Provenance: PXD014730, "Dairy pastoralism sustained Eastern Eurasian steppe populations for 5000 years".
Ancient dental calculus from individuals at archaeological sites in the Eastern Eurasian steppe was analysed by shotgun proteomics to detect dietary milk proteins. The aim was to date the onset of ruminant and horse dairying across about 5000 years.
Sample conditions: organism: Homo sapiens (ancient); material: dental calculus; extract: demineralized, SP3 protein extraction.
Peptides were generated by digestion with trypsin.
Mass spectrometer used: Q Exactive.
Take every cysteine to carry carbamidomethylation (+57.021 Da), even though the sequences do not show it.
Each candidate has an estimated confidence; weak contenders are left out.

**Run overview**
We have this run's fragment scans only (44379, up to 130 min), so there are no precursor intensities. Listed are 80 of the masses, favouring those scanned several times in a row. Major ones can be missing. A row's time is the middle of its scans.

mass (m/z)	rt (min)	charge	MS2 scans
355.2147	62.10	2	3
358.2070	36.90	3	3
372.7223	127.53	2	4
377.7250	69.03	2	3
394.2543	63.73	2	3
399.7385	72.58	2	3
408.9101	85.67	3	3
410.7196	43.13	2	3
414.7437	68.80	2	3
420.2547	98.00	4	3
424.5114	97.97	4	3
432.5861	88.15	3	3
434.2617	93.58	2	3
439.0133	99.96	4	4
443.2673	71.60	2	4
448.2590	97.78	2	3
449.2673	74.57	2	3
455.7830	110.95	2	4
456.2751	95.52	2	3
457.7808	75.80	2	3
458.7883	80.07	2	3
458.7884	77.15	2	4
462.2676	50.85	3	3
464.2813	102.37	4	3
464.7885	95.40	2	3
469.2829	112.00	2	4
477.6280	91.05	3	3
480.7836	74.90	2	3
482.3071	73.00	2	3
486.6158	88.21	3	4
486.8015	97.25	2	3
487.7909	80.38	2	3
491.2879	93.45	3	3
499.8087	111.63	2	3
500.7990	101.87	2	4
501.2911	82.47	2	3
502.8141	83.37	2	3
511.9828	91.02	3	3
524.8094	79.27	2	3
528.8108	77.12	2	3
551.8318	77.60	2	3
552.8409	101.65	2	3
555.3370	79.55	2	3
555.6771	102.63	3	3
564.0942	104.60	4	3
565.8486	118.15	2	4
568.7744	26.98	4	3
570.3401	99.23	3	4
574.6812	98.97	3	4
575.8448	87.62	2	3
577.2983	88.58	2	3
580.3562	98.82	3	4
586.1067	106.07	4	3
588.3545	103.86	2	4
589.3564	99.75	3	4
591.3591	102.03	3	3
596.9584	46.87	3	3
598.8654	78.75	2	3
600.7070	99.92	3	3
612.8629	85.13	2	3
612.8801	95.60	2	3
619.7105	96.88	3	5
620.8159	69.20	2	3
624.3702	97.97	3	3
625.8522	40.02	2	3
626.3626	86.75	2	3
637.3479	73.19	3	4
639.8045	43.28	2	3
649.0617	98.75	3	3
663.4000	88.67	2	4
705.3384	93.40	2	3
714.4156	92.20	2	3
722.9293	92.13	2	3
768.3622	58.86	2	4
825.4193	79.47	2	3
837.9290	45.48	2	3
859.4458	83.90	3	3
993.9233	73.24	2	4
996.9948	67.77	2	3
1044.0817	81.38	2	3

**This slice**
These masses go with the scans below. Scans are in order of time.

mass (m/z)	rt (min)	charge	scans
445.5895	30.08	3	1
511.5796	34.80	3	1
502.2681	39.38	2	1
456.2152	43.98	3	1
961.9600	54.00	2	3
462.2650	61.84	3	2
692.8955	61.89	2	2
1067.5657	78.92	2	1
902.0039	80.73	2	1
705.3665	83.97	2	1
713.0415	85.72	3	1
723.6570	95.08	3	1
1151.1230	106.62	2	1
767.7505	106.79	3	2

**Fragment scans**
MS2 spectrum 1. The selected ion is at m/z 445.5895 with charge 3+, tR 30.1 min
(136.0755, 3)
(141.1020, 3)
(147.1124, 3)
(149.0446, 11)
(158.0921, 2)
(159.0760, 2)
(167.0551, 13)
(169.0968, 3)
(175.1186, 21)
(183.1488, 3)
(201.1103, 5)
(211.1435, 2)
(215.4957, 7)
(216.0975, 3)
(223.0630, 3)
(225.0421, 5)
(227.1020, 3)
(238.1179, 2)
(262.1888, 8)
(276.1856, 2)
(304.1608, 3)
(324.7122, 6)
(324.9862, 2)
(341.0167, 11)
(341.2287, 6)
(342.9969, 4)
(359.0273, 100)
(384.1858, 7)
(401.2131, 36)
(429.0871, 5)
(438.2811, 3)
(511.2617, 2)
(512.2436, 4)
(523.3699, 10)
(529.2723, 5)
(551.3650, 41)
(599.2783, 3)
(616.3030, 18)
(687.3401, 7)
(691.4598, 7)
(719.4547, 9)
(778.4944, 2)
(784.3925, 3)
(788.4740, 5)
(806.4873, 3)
First choice: LARPLPASQPER
Match confidence: very high, 99%
Fragment ions: 141.1020 [PA-CO internal], 158.0921 [y1-NH3], 159.0760 [AS internal], 169.0968 [PA internal], 175.1186 [y1], 183.1488 [PL-CO internal], 201.1103 [y3 2+], 211.1435 [PL internal], 216.0975 [SQ internal], 227.1020 [PE internal], 276.1856 [b5 2+], 304.1608 [y2], 324.7122 [b6 2+], 341.2287 [b3], 384.1858 [y3-NH3], 401.2131 [y3], 438.2811 [b4], 511.2617 [y4-H2O], 512.2436 [y4-NH3], 523.3699 [a5], 529.2723 [y4], 551.3650 [b5], 599.2783 [y5-NH3], 616.3030 [y5], 687.3401 [y6], 691.4598 [a7], 719.4547 [b7], 778.4944 [a8], 784.3925 [y7], 788.4740 [b8-H2O], 806.4873 [b8]

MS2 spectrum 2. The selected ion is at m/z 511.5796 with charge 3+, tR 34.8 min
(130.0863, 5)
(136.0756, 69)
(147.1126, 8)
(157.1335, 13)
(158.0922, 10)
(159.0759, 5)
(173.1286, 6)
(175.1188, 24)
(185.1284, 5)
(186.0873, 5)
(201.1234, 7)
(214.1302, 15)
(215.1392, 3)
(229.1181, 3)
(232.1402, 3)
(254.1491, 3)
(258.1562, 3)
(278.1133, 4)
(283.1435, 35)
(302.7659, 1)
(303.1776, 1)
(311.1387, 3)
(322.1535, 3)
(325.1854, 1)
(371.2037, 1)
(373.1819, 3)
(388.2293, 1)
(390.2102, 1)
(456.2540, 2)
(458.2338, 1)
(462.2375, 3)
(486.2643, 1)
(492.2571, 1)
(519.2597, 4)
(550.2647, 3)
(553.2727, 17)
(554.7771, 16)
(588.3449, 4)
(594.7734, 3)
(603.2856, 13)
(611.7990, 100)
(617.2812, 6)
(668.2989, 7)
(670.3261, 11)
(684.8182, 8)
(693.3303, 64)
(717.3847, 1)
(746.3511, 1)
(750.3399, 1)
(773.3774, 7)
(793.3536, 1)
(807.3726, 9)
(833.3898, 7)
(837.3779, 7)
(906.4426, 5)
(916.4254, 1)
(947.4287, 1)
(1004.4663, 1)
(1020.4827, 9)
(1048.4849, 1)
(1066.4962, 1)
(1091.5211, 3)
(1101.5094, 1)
First choice: FYNANVRDYNTR
Match confidence: very high, 99%
Fragment ions: 136.0756 [imm Y], 158.0922 [y1-NH3], 175.1188 [y1], 186.0873 [NA internal], 258.1562 [y2-H2O], 278.1133 [YN internal], 283.1435 [a2], 311.1387 [b2], 371.2037 [VRD internal], 373.1819 [y3-NH3], 390.2102 [y3], 462.2375 [y7 2+], 519.2597 [y8 2+], 553.2727 [y4], 554.7771 [y9 2+], 603.2856 [y10-NH3 2+], 611.7990 [y10 2+], 668.2989 [y5], 684.8182 [y11-NH3 2+], 693.3303 [y11 2+], 807.3726 [y6-NH3], 906.4426 [y7-NH3], 1020.4827 [y8-NH3], 1091.5211 [y9-NH3]

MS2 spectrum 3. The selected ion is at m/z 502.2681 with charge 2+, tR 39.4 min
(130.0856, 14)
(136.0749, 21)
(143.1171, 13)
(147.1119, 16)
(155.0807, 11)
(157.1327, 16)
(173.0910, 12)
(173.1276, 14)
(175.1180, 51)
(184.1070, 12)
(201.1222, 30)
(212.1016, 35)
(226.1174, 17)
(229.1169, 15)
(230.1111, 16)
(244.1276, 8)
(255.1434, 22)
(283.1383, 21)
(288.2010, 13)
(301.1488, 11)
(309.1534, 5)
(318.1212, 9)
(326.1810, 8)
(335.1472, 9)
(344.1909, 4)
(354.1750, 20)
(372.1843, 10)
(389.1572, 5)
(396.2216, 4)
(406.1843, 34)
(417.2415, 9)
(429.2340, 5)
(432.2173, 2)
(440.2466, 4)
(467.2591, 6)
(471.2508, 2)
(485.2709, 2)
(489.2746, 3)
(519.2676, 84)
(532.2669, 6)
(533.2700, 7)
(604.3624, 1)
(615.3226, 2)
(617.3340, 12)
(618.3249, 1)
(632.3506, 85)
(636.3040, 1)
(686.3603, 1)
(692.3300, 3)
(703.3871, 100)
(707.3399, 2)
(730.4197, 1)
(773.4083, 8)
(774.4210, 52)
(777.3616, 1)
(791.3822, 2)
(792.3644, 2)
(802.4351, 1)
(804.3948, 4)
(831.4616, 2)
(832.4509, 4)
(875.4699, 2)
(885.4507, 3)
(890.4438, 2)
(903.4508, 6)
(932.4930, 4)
First choice: AGTAAILACR
Match confidence: high, 90%
Fragment ions: 155.0807 [TA-H2O internal], 173.0910 [TA internal], 175.1180 [y1], 212.1016 [b3-H2O], 226.1174 [TAA-H2O internal], 230.1111 [b3], 244.1276 [TAA internal], 283.1383 [b4-H2O], 301.1488 [b4], 318.1212 [y2-NH3], 335.1472 [y2], 344.1909 [a5], 354.1750 [b5-H2O], 372.1843 [b5], 389.1572 [y3-NH3], 406.1843 [y3], 429.2340 [y8-H2O 2+], 467.2591 [b6-H2O], 485.2709 [b6], 519.2676 [y4], 615.3226 [y5-NH3], 632.3506 [y5], 686.3603 [y6-NH3], 703.3871 [y6], 774.4210 [y7], 875.4699 [y8], 932.4930 [y9]

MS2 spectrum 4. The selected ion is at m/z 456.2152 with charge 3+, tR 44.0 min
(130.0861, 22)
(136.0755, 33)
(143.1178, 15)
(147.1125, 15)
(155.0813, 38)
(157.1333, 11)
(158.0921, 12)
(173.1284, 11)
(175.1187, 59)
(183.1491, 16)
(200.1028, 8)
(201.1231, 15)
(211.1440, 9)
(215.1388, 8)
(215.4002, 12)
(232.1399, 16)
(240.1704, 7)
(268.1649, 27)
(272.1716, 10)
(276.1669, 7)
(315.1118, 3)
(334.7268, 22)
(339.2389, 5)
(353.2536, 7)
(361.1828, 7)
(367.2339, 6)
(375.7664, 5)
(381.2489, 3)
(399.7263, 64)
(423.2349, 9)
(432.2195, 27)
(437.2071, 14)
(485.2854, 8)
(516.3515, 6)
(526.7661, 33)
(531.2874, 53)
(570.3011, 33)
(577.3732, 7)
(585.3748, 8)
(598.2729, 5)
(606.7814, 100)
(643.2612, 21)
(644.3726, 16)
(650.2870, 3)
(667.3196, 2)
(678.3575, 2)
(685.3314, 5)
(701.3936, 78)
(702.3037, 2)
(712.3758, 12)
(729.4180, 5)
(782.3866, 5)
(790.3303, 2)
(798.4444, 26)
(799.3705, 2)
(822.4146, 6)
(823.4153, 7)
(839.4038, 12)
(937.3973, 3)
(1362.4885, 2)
First choice: GPCGRGPDFFTR
Match confidence: very high, 99%
Fragment ions: 155.0813 [b2], 158.0921 [y1-NH3], 175.1187 [y1], 276.1669 [y2], 315.1118 [b3], 423.2349 [y3], 437.2071 [y11 3+], 526.7661 [y9 2+], 570.3011 [y4], 598.2729 [y10-NH3 2+], 606.7814 [y10 2+], 667.3196 [y5-H2O], 685.3314 [y5], 782.3866 [y6], 839.4038 [y7]

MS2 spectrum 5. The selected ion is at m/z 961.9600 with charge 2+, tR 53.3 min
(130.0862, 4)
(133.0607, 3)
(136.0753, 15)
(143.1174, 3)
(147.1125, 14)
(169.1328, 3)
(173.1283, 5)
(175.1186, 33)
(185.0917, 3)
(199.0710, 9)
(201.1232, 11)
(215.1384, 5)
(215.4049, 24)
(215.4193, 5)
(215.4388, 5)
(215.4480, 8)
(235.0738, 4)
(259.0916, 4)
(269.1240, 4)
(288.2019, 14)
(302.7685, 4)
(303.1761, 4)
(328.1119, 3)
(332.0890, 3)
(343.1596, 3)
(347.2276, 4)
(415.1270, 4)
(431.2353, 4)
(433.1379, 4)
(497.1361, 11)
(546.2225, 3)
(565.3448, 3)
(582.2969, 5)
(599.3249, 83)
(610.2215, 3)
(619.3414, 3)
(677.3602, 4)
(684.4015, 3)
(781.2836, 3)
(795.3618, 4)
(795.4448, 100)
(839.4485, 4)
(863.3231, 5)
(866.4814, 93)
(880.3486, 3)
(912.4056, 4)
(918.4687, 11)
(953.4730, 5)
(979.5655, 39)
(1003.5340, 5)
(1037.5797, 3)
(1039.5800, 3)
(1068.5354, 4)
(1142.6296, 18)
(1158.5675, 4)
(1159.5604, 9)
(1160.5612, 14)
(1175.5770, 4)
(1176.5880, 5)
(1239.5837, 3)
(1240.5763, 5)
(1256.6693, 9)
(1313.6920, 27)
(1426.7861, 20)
First choice: M[+15.9949]SDM[+15.9949]LGNYIAPVPAQQR
Match confidence: very high, 99%
Fragment ions: 136.0753 [imm Y], 175.1186 [y1], 235.0738 [b2], 303.1761 [y2], 332.0890 [b3-H2O], 431.2353 [y3], 433.1379 [b4-CH4SO], 497.1361 [b4], 546.2225 [b5-CH4SO], 582.2969 [y5-NH3], 599.3249 [y5], 610.2215 [b5], 781.2836 [b7], 795.4448 [y7], 866.4814 [y8], 880.3486 [b8-CH4SO], 979.5655 [y9], 1142.6296 [y10], 1256.6693 [y11], 1313.6920 [y12], 1426.7861 [y13]

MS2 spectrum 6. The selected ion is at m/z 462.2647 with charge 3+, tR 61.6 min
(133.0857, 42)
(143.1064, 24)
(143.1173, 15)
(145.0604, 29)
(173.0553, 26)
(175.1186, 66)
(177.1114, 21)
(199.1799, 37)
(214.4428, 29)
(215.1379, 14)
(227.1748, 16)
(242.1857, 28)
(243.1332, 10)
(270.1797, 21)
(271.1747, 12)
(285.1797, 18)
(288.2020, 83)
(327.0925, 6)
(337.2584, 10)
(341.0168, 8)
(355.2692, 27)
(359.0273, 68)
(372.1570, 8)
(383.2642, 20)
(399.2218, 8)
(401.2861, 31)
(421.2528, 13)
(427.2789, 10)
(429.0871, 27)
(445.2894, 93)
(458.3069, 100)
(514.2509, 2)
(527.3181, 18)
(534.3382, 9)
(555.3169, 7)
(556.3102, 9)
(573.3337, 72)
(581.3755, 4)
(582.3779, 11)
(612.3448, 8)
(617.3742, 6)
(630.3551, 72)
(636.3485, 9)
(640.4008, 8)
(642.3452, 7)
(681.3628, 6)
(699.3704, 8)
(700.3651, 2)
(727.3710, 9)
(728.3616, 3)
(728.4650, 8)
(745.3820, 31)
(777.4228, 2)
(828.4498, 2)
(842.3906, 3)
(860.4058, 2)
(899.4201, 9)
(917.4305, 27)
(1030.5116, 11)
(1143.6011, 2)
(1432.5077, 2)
First choice: IKLIGDDGN[+0.9840]GLLR
Match confidence: very high, 99%
Fragment ions: 145.0604 [GD-CO internal], 173.0553 [GD internal], 175.1186 [y1], 199.1799 [LI-CO internal], 227.1748 [LI internal], 242.1857 [b2], 271.1747 [y2-NH3], 288.2020 [y2], 337.2584 [b3-H2O], 355.2692 [b3], 399.2218 [LIGD internal], 401.2861 [y3], 458.3069 [y4], 556.3102 [y5-NH3], 573.3337 [y5], 630.3551 [y6], 636.3485 [y12 2+], 640.4008 [b6], 727.3710 [y7-H2O], 728.3616 [y7-NH3], 745.3820 [y7], 842.3906 [y8-H2O], 860.4058 [y8], 899.4201 [y9-H2O], 917.4305 [y9], 1030.5116 [y10], 1143.6011 [y11]

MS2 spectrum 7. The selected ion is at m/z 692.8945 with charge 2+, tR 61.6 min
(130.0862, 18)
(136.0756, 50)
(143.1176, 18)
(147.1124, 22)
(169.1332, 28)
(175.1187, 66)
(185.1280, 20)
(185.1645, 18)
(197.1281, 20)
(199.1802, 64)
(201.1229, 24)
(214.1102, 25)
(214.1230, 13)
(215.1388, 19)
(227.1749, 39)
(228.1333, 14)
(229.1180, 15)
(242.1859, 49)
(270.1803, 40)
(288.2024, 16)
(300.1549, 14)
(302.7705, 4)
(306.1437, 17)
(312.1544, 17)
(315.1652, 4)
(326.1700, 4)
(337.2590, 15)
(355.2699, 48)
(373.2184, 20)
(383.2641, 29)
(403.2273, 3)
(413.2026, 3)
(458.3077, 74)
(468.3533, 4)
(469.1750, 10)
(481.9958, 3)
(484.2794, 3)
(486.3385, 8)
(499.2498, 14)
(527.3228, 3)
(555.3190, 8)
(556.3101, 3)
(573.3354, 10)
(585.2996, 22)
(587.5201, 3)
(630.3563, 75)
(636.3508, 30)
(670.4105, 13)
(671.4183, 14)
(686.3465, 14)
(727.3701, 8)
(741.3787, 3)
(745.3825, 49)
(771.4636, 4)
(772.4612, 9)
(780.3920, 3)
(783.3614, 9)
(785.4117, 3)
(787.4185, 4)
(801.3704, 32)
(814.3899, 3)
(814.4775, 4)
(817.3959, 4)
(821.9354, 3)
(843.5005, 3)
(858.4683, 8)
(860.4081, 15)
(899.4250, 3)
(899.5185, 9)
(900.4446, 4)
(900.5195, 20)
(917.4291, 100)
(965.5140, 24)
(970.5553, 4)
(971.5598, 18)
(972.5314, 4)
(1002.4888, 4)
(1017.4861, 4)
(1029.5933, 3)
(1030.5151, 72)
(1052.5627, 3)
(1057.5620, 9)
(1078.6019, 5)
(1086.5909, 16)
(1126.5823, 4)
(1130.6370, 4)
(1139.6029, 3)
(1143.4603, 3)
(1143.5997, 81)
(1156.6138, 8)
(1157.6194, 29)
The same neutral mass as scan 6, in a different charge state and at about the same time. Shared peaks include that scan's y5, y6, y7, y8, y9, y10, y11 and y12 2+.
First choice: IKLIGDDGN[+0.9840]GLLR
Match confidence: very high, 99%
Fragment ions: 175.1187 [y1], 199.1802 [LI-CO internal], 227.1749 [LI internal], 242.1859 [b2], 288.2024 [y2], 337.2590 [b3-H2O], 355.2699 [b3], 458.3077 [y4], 468.3533 [b4], 556.3101 [y5-NH3], 573.3354 [y5], 630.3563 [y6], 636.3508 [y12 2+], 727.3701 [y7-H2O], 745.3825 [y7], 860.4081 [y8], 899.4250 [y9-H2O], 917.4291 [y9], 1030.5151 [y10], 1126.5823 [y11-NH3], 1143.5997 [y11]

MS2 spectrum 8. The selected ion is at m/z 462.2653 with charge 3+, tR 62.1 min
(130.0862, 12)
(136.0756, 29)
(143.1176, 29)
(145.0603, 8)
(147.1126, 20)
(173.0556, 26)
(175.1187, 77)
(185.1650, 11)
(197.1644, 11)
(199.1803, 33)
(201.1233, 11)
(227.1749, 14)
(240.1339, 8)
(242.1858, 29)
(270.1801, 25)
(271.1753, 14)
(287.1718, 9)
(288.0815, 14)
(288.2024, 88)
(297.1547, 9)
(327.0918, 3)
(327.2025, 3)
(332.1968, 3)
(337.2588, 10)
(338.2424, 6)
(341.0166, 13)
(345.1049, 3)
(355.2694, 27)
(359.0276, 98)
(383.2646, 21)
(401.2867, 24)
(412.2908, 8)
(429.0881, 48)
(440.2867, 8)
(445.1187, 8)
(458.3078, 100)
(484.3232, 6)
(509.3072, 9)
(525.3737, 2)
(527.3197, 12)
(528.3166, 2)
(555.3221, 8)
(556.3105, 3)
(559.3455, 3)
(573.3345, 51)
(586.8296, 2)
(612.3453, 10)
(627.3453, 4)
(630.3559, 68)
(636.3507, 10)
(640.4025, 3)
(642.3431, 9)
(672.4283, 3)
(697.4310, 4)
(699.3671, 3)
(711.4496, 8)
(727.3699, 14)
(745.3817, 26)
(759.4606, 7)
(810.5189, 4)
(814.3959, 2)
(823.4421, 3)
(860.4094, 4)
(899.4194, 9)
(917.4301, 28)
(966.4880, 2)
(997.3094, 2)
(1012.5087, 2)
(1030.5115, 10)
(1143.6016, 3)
The same neutral mass as scan 7, in a different charge state and at about the same time. Recurring here: that scan's y5, y6, y7, y8, y9, y10, y11 and y12 2+.
First choice: IKLIGDDGN[+0.9840]GLLR
Match confidence: very high, 99%
Fragment ions: 145.0603 [GD-CO internal], 173.0556 [GD internal], 175.1187 [y1], 199.1803 [LI-CO internal], 227.1749 [LI internal], 242.1858 [b2], 271.1753 [y2-NH3], 287.1718 [y5 2+], 288.0815 [GDD internal], 288.2024 [y2], 337.2588 [b3-H2O], 338.2424 [b3-NH3], 345.1049 [GDDG internal], 355.2694 [b3], 401.2867 [y3], 412.2908 [KLIG internal], 458.3078 [y4], 525.3737 [b5], 556.3105 [y5-NH3], 573.3345 [y5], 627.3453 [y12-H2O 2+], 630.3559 [y6], 636.3507 [y12 2+], 640.4025 [b6], 727.3699 [y7-H2O], 745.3817 [y7], 860.4094 [y8], 899.4194 [y9-H2O], 917.4301 [y9], 966.4880 [b10-H2O], 1012.5087 [y10-H2O], 1030.5115 [y10], 1143.6016 [y11]

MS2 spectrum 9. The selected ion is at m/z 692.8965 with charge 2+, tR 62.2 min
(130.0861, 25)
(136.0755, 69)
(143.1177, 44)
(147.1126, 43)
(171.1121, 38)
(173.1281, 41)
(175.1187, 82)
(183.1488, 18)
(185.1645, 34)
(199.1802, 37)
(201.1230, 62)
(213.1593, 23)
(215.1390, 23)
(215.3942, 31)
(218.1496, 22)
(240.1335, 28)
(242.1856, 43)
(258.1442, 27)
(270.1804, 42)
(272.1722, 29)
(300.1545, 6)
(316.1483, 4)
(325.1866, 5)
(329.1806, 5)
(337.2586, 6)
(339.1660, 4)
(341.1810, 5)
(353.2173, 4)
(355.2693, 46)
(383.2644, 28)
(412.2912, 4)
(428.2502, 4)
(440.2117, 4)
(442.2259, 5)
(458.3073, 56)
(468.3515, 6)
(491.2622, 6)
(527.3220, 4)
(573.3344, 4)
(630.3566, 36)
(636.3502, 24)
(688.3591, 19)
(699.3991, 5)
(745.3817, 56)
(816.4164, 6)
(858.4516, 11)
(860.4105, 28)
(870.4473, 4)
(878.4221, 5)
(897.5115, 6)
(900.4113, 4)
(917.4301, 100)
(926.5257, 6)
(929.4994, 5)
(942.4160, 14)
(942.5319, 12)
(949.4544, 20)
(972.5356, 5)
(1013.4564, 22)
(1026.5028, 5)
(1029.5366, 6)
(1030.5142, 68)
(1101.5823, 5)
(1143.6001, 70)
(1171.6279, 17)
Same precursor as scan 7. Recurring here: scan 7's y5, y6, y7, y8, y9, y10, y11 and y12 2+.
First choice: IKLIGDDGN[+0.9840]GLLR
Match confidence: very high, 99%
Fragment ions: 143.1177 [IG-CO internal], 171.1121 [IG internal], 175.1187 [y1], 242.1856 [b2], 337.2586 [b3-H2O], 355.2693 [b3], 412.2912 [KLIG internal], 458.3073 [y4], 468.3515 [b4], 573.3344 [y5], 630.3566 [y6], 636.3502 [y12 2+], 745.3817 [y7], 860.4105 [y8], 900.4113 [y9-NH3], 917.4301 [y9], 1030.5142 [y10], 1143.6001 [y11]

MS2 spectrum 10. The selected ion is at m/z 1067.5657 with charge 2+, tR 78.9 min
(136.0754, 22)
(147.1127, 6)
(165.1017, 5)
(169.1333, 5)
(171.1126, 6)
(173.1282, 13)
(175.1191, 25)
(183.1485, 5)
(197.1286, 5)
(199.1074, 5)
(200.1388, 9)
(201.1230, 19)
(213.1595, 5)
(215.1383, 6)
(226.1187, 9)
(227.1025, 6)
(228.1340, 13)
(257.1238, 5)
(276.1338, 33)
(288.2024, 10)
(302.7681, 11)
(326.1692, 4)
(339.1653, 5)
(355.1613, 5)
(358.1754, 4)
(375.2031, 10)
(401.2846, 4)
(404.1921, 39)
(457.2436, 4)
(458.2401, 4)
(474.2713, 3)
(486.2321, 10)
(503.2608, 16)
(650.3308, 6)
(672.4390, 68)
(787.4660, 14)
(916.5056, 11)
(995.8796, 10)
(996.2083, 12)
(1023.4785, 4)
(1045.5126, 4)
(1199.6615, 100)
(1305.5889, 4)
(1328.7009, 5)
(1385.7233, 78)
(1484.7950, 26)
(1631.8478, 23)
First choice: FQQVFVGEPSVEDTVAILR
Match confidence: very high, 99%
Fragment ions: 171.1126 [VA internal], 173.1282 [TV-CO internal], 175.1191 [y1], 199.1074 [EP-CO internal], 200.1388 [QV-CO internal], 201.1230 [TV internal], 227.1025 [EP internal], 228.1340 [QV internal], 257.1238 [QQ internal], 276.1338 [b2], 288.2024 [y2], 375.2031 [QVF internal], 401.2846 [y3], 404.1921 [b3], 474.2713 [QVFV internal], 486.2321 [b4-NH3], 503.2608 [b4], 650.3308 [b5], 672.4390 [y6], 787.4660 [y7], 916.5056 [y8], 1199.6615 [y11], 1328.7009 [y12], 1385.7233 [y13], 1484.7950 [y14], 1631.8478 [y15]

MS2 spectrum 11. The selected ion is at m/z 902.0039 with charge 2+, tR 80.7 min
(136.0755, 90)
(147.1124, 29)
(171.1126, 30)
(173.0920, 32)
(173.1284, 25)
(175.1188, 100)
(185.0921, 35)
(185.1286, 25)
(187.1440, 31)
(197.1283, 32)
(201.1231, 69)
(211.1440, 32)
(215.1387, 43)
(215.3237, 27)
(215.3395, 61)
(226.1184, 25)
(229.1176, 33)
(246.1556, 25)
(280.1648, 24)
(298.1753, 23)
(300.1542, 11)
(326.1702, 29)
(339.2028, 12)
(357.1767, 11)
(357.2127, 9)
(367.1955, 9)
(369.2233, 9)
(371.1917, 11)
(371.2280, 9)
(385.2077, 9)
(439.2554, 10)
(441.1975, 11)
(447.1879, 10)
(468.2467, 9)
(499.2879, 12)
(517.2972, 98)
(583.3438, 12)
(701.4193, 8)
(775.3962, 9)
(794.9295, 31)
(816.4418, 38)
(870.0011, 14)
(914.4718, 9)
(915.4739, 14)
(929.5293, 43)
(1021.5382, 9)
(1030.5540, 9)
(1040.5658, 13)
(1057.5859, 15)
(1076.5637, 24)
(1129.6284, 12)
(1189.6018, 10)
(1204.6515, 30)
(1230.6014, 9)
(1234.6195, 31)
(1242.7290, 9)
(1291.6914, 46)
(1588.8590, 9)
First choice: LTPSLSFQLDALPTTAK
Match confidence: very high, 99%
Fragment ions: 147.1124 [y1], 187.1440 [a2], 197.1283 [b2-H2O], 201.1231 [y2-NH3], 215.1387 [b2], 280.1648 [PSL-H2O internal], 298.1753 [PSL internal], 300.1542 [LDA internal], 357.1767 [QLD internal], 371.1917 [PTTA internal], 385.2077 [PSLS internal], 499.2879 [y5-H2O], 517.2972 [y5], 701.4193 [y7], 794.9295 [y15 2+], 816.4418 [y8], 929.5293 [y9], 1040.5658 [y10-NH3], 1057.5859 [y10], 1204.6515 [y11], 1291.6914 [y12], 1588.8590 [y15]

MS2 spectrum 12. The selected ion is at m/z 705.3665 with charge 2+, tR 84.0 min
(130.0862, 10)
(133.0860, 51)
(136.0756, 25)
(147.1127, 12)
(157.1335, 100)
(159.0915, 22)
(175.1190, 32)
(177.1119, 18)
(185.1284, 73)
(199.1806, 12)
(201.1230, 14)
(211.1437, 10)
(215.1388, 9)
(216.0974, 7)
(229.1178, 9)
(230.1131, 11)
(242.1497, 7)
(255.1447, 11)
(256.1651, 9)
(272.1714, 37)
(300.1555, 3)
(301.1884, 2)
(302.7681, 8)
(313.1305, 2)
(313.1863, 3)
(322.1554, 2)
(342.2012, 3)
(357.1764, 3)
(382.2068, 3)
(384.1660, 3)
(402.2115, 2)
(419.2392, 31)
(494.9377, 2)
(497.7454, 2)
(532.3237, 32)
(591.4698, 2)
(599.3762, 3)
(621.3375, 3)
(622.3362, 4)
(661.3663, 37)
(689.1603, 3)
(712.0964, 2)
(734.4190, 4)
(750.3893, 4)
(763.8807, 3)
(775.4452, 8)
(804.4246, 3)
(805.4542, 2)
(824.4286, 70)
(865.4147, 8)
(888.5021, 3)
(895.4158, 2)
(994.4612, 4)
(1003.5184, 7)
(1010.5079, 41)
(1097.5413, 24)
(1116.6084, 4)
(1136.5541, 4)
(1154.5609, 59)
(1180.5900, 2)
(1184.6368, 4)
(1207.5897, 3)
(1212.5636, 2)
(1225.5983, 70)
First choice: ALSGAWYEIFPR
Match confidence: very high, 98%
Fragment ions: 136.0756 [imm Y], 157.1335 [a2], 159.0915 [imm W], 175.1190 [y1], 185.1284 [b2], 201.1230 [LS internal], 216.0974 [SGA internal], 255.1447 [y2-NH3], 272.1714 [y2], 382.2068 [b5-H2O], 402.2115 [y3-NH3], 419.2392 [y3], 532.3237 [y4], 661.3663 [y5], 824.4286 [y6], 1010.5079 [y7], 1207.5897 [y10-H2O], 1225.5983 [y10]

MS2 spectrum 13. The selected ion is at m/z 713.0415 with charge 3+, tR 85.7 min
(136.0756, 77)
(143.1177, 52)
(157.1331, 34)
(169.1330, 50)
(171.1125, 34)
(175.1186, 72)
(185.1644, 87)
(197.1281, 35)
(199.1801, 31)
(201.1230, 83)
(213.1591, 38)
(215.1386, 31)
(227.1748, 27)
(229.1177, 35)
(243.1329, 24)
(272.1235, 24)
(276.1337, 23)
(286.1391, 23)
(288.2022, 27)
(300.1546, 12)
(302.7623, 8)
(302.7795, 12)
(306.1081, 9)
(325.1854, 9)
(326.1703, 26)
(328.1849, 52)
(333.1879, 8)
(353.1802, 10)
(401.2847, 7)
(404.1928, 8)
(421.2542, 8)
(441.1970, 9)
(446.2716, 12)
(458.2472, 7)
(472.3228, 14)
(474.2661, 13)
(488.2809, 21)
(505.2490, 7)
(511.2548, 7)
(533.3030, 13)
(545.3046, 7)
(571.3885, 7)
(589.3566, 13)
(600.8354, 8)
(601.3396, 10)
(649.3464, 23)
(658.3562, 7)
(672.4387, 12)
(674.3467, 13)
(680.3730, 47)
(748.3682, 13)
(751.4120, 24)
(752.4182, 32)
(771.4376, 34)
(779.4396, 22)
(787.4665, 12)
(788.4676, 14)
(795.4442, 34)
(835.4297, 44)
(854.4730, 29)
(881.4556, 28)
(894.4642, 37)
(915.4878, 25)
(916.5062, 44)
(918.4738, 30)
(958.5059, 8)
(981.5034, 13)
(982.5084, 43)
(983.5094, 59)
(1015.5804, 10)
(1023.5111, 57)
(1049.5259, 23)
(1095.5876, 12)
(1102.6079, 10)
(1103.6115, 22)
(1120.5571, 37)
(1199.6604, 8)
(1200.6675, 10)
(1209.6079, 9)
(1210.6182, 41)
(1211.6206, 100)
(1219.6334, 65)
First choice: FQQVFVGEPSVEDTVAILR isolated at M+3
Match confidence: low, 60%
Lower-ranked matches: FQQ[+0.9840]VFVGEPSVEDTVAILR isolated at M+2 [very low, 30%]
Fragment ions (first sequence): 175.1186 [y1], 276.1337 [b2], 288.2022 [y2], 401.2847 [y3], 404.1928 [b3], 472.3228 [y4], 571.3885 [y5], 672.4387 [y6], 787.4665 [y7], 788.4676 [y7 M+1], 916.5062 [y8], 1015.5804 [y9], 1102.6079 [y10], 1103.6115 [y10 M+1], 1199.6604 [y11], 1200.6675 [y11 M+1]

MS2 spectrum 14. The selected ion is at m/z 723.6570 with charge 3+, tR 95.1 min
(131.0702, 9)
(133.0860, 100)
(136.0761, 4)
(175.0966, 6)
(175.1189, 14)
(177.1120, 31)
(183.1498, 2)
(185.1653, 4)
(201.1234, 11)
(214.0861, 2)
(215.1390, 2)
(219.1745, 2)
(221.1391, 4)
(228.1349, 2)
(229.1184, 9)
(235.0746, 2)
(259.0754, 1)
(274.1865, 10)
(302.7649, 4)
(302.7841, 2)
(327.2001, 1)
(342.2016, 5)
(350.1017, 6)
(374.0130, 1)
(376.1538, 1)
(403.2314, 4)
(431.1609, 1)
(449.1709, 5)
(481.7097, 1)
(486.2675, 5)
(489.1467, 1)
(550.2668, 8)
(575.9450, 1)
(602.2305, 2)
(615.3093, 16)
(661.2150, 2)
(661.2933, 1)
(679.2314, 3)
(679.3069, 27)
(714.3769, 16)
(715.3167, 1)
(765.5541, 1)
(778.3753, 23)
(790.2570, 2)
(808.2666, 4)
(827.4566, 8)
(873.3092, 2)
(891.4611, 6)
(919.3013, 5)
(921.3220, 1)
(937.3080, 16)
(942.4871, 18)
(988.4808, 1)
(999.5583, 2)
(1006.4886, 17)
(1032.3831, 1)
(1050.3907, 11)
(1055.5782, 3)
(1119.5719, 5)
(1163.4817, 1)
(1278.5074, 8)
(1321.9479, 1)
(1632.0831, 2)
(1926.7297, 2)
First choice: SDM[+15.9949]VDDEELLDLVEM[+15.9949]EVR
Match confidence: very high, 98%
Fragment ions: 175.1189 [y1], 274.1865 [y2], 342.2016 [LLD internal], 350.1017 [b3], 376.1538 [VEM[+15.9949] internal], 403.2314 [y3], 431.1609 [b4-H2O], 449.1709 [b4], 486.2675 [y4-CH4SO], 489.1467 [DDEE internal], 550.2668 [y4], 615.3093 [y5-CH4SO], 661.2150 [b6-H2O], 661.2933 [y5-H2O], 679.2314 [b6], 679.3069 [y5], 714.3769 [y6-CH4SO], 778.3753 [y6], 790.2570 [b7-H2O], 808.2666 [b7], 827.4566 [y7-CH4SO], 873.3092 [b8-CH4SO], 891.4611 [y7], 919.3013 [b8-H2O], 937.3080 [b8], 942.4871 [y8-CH4SO], 988.4808 [y8-H2O], 1006.4886 [y8], 1032.3831 [b9-H2O], 1050.3907 [b9], 1055.5782 [y9-CH4SO], 1119.5719 [y9], 1163.4817 [b10], 1278.5074 [b11]

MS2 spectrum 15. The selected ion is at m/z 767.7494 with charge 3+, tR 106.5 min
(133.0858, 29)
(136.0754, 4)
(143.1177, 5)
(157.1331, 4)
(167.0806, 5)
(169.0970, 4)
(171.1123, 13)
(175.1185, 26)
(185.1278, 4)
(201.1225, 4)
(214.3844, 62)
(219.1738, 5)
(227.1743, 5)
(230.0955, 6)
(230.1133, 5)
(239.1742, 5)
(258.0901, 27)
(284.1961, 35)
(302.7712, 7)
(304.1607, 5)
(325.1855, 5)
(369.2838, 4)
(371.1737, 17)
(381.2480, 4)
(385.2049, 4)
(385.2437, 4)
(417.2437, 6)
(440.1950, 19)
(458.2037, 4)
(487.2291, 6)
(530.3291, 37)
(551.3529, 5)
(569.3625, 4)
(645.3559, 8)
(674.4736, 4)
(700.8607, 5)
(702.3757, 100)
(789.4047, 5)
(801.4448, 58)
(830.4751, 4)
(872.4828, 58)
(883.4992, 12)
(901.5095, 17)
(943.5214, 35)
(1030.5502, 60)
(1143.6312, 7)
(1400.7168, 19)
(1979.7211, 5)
First choice: VALLTAGGFAPCLSAAVGDLIER
Match confidence: very high, 99%
Fragment ions: 143.1177 [a2], 157.1331 [AL-CO internal], 169.0970 [AP internal], 171.1123 [b2], 175.1185 [y1], 185.1278 [AL internal], 201.1225 [LS internal], 227.1743 [LL internal], 230.0955 [PC-CO internal], 230.1133 [TAG internal], 258.0901 [PC internal], 284.1961 [b3], 304.1607 [y2], 371.1737 [PCL internal], 385.2049 [VGDL internal], 417.2437 [y3], 458.2037 [PCLS internal], 530.3291 [y4], 551.3529 [b6-H2O], 569.3625 [b6], 645.3559 [y5], 700.8607 [y13 2+], 702.3757 [y6], 801.4448 [y7], 830.4751 [b9], 872.4828 [y8], 883.4992 [b10-H2O], 901.5095 [b10], 943.5214 [y9], 1030.5502 [y10], 1143.6312 [y11], 1400.7168 [y13]

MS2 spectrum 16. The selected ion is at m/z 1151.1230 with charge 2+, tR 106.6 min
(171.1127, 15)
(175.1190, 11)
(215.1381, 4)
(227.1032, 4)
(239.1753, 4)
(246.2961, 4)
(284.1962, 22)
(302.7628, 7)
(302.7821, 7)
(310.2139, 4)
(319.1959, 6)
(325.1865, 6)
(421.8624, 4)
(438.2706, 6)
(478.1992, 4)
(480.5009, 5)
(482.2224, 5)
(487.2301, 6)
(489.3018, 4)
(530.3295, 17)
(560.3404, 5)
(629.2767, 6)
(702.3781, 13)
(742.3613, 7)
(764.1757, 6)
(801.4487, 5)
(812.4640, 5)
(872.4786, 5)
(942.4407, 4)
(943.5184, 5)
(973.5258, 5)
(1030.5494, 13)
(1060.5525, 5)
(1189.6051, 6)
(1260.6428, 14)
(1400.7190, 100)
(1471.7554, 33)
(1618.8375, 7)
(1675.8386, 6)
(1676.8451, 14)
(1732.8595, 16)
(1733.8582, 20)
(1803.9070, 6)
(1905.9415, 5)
The same neutral mass as scan 15, in a different charge state and at about the same time. The peaks in common include scan 15's y1, y4, y6, y7, y8, y9, y10 and y13.
First choice: VALLTAGGFAPCLSAAVGDLIER
Match confidence: very high, 99%
Fragment ions: 171.1127 [b2], 175.1190 [y1], 215.1381 [LT internal], 284.1962 [b3], 530.3295 [y4], 702.3781 [y6], 801.4487 [y7], 812.4640 [b9-H2O], 872.4786 [y8], 943.5184 [y9], 1030.5494 [y10], 1400.7190 [y13], 1471.7554 [y14], 1618.8375 [y15], 1675.8386 [y16], 1732.8595 [y17], 1733.8582 [y17 M+1], 1803.9070 [y18]

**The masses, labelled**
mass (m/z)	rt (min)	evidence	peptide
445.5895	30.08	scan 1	LARPLPASQPER
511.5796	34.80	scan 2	FYNANVRDYNTR
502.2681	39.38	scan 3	AGTAAILACR
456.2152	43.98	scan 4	GPCGRGPDFFTR
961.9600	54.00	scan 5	M[+15.9949]SDM[+15.9949]LGNYIAPVPAQQR
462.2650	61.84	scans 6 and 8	IKLIGDDGN[+0.9840]GLLR
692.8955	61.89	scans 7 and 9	IKLIGDDGN[+0.9840]GLLR
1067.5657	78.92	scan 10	FQQVFVGEPSVEDTVAILR
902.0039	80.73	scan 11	LTPSLSFQLDALPTTAK
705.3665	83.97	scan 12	ALSGAWYEIFPR
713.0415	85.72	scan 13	FQQVFVGEPSVEDTVAILR isolated at M+3 (uncertain)
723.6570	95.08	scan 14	SDM[+15.9949]VDDEELLDLVEM[+15.9949]EVR
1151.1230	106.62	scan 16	VALLTAGGFAPCLSAAVGDLIER
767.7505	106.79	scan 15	VALLTAGGFAPCLSAAVGDLIER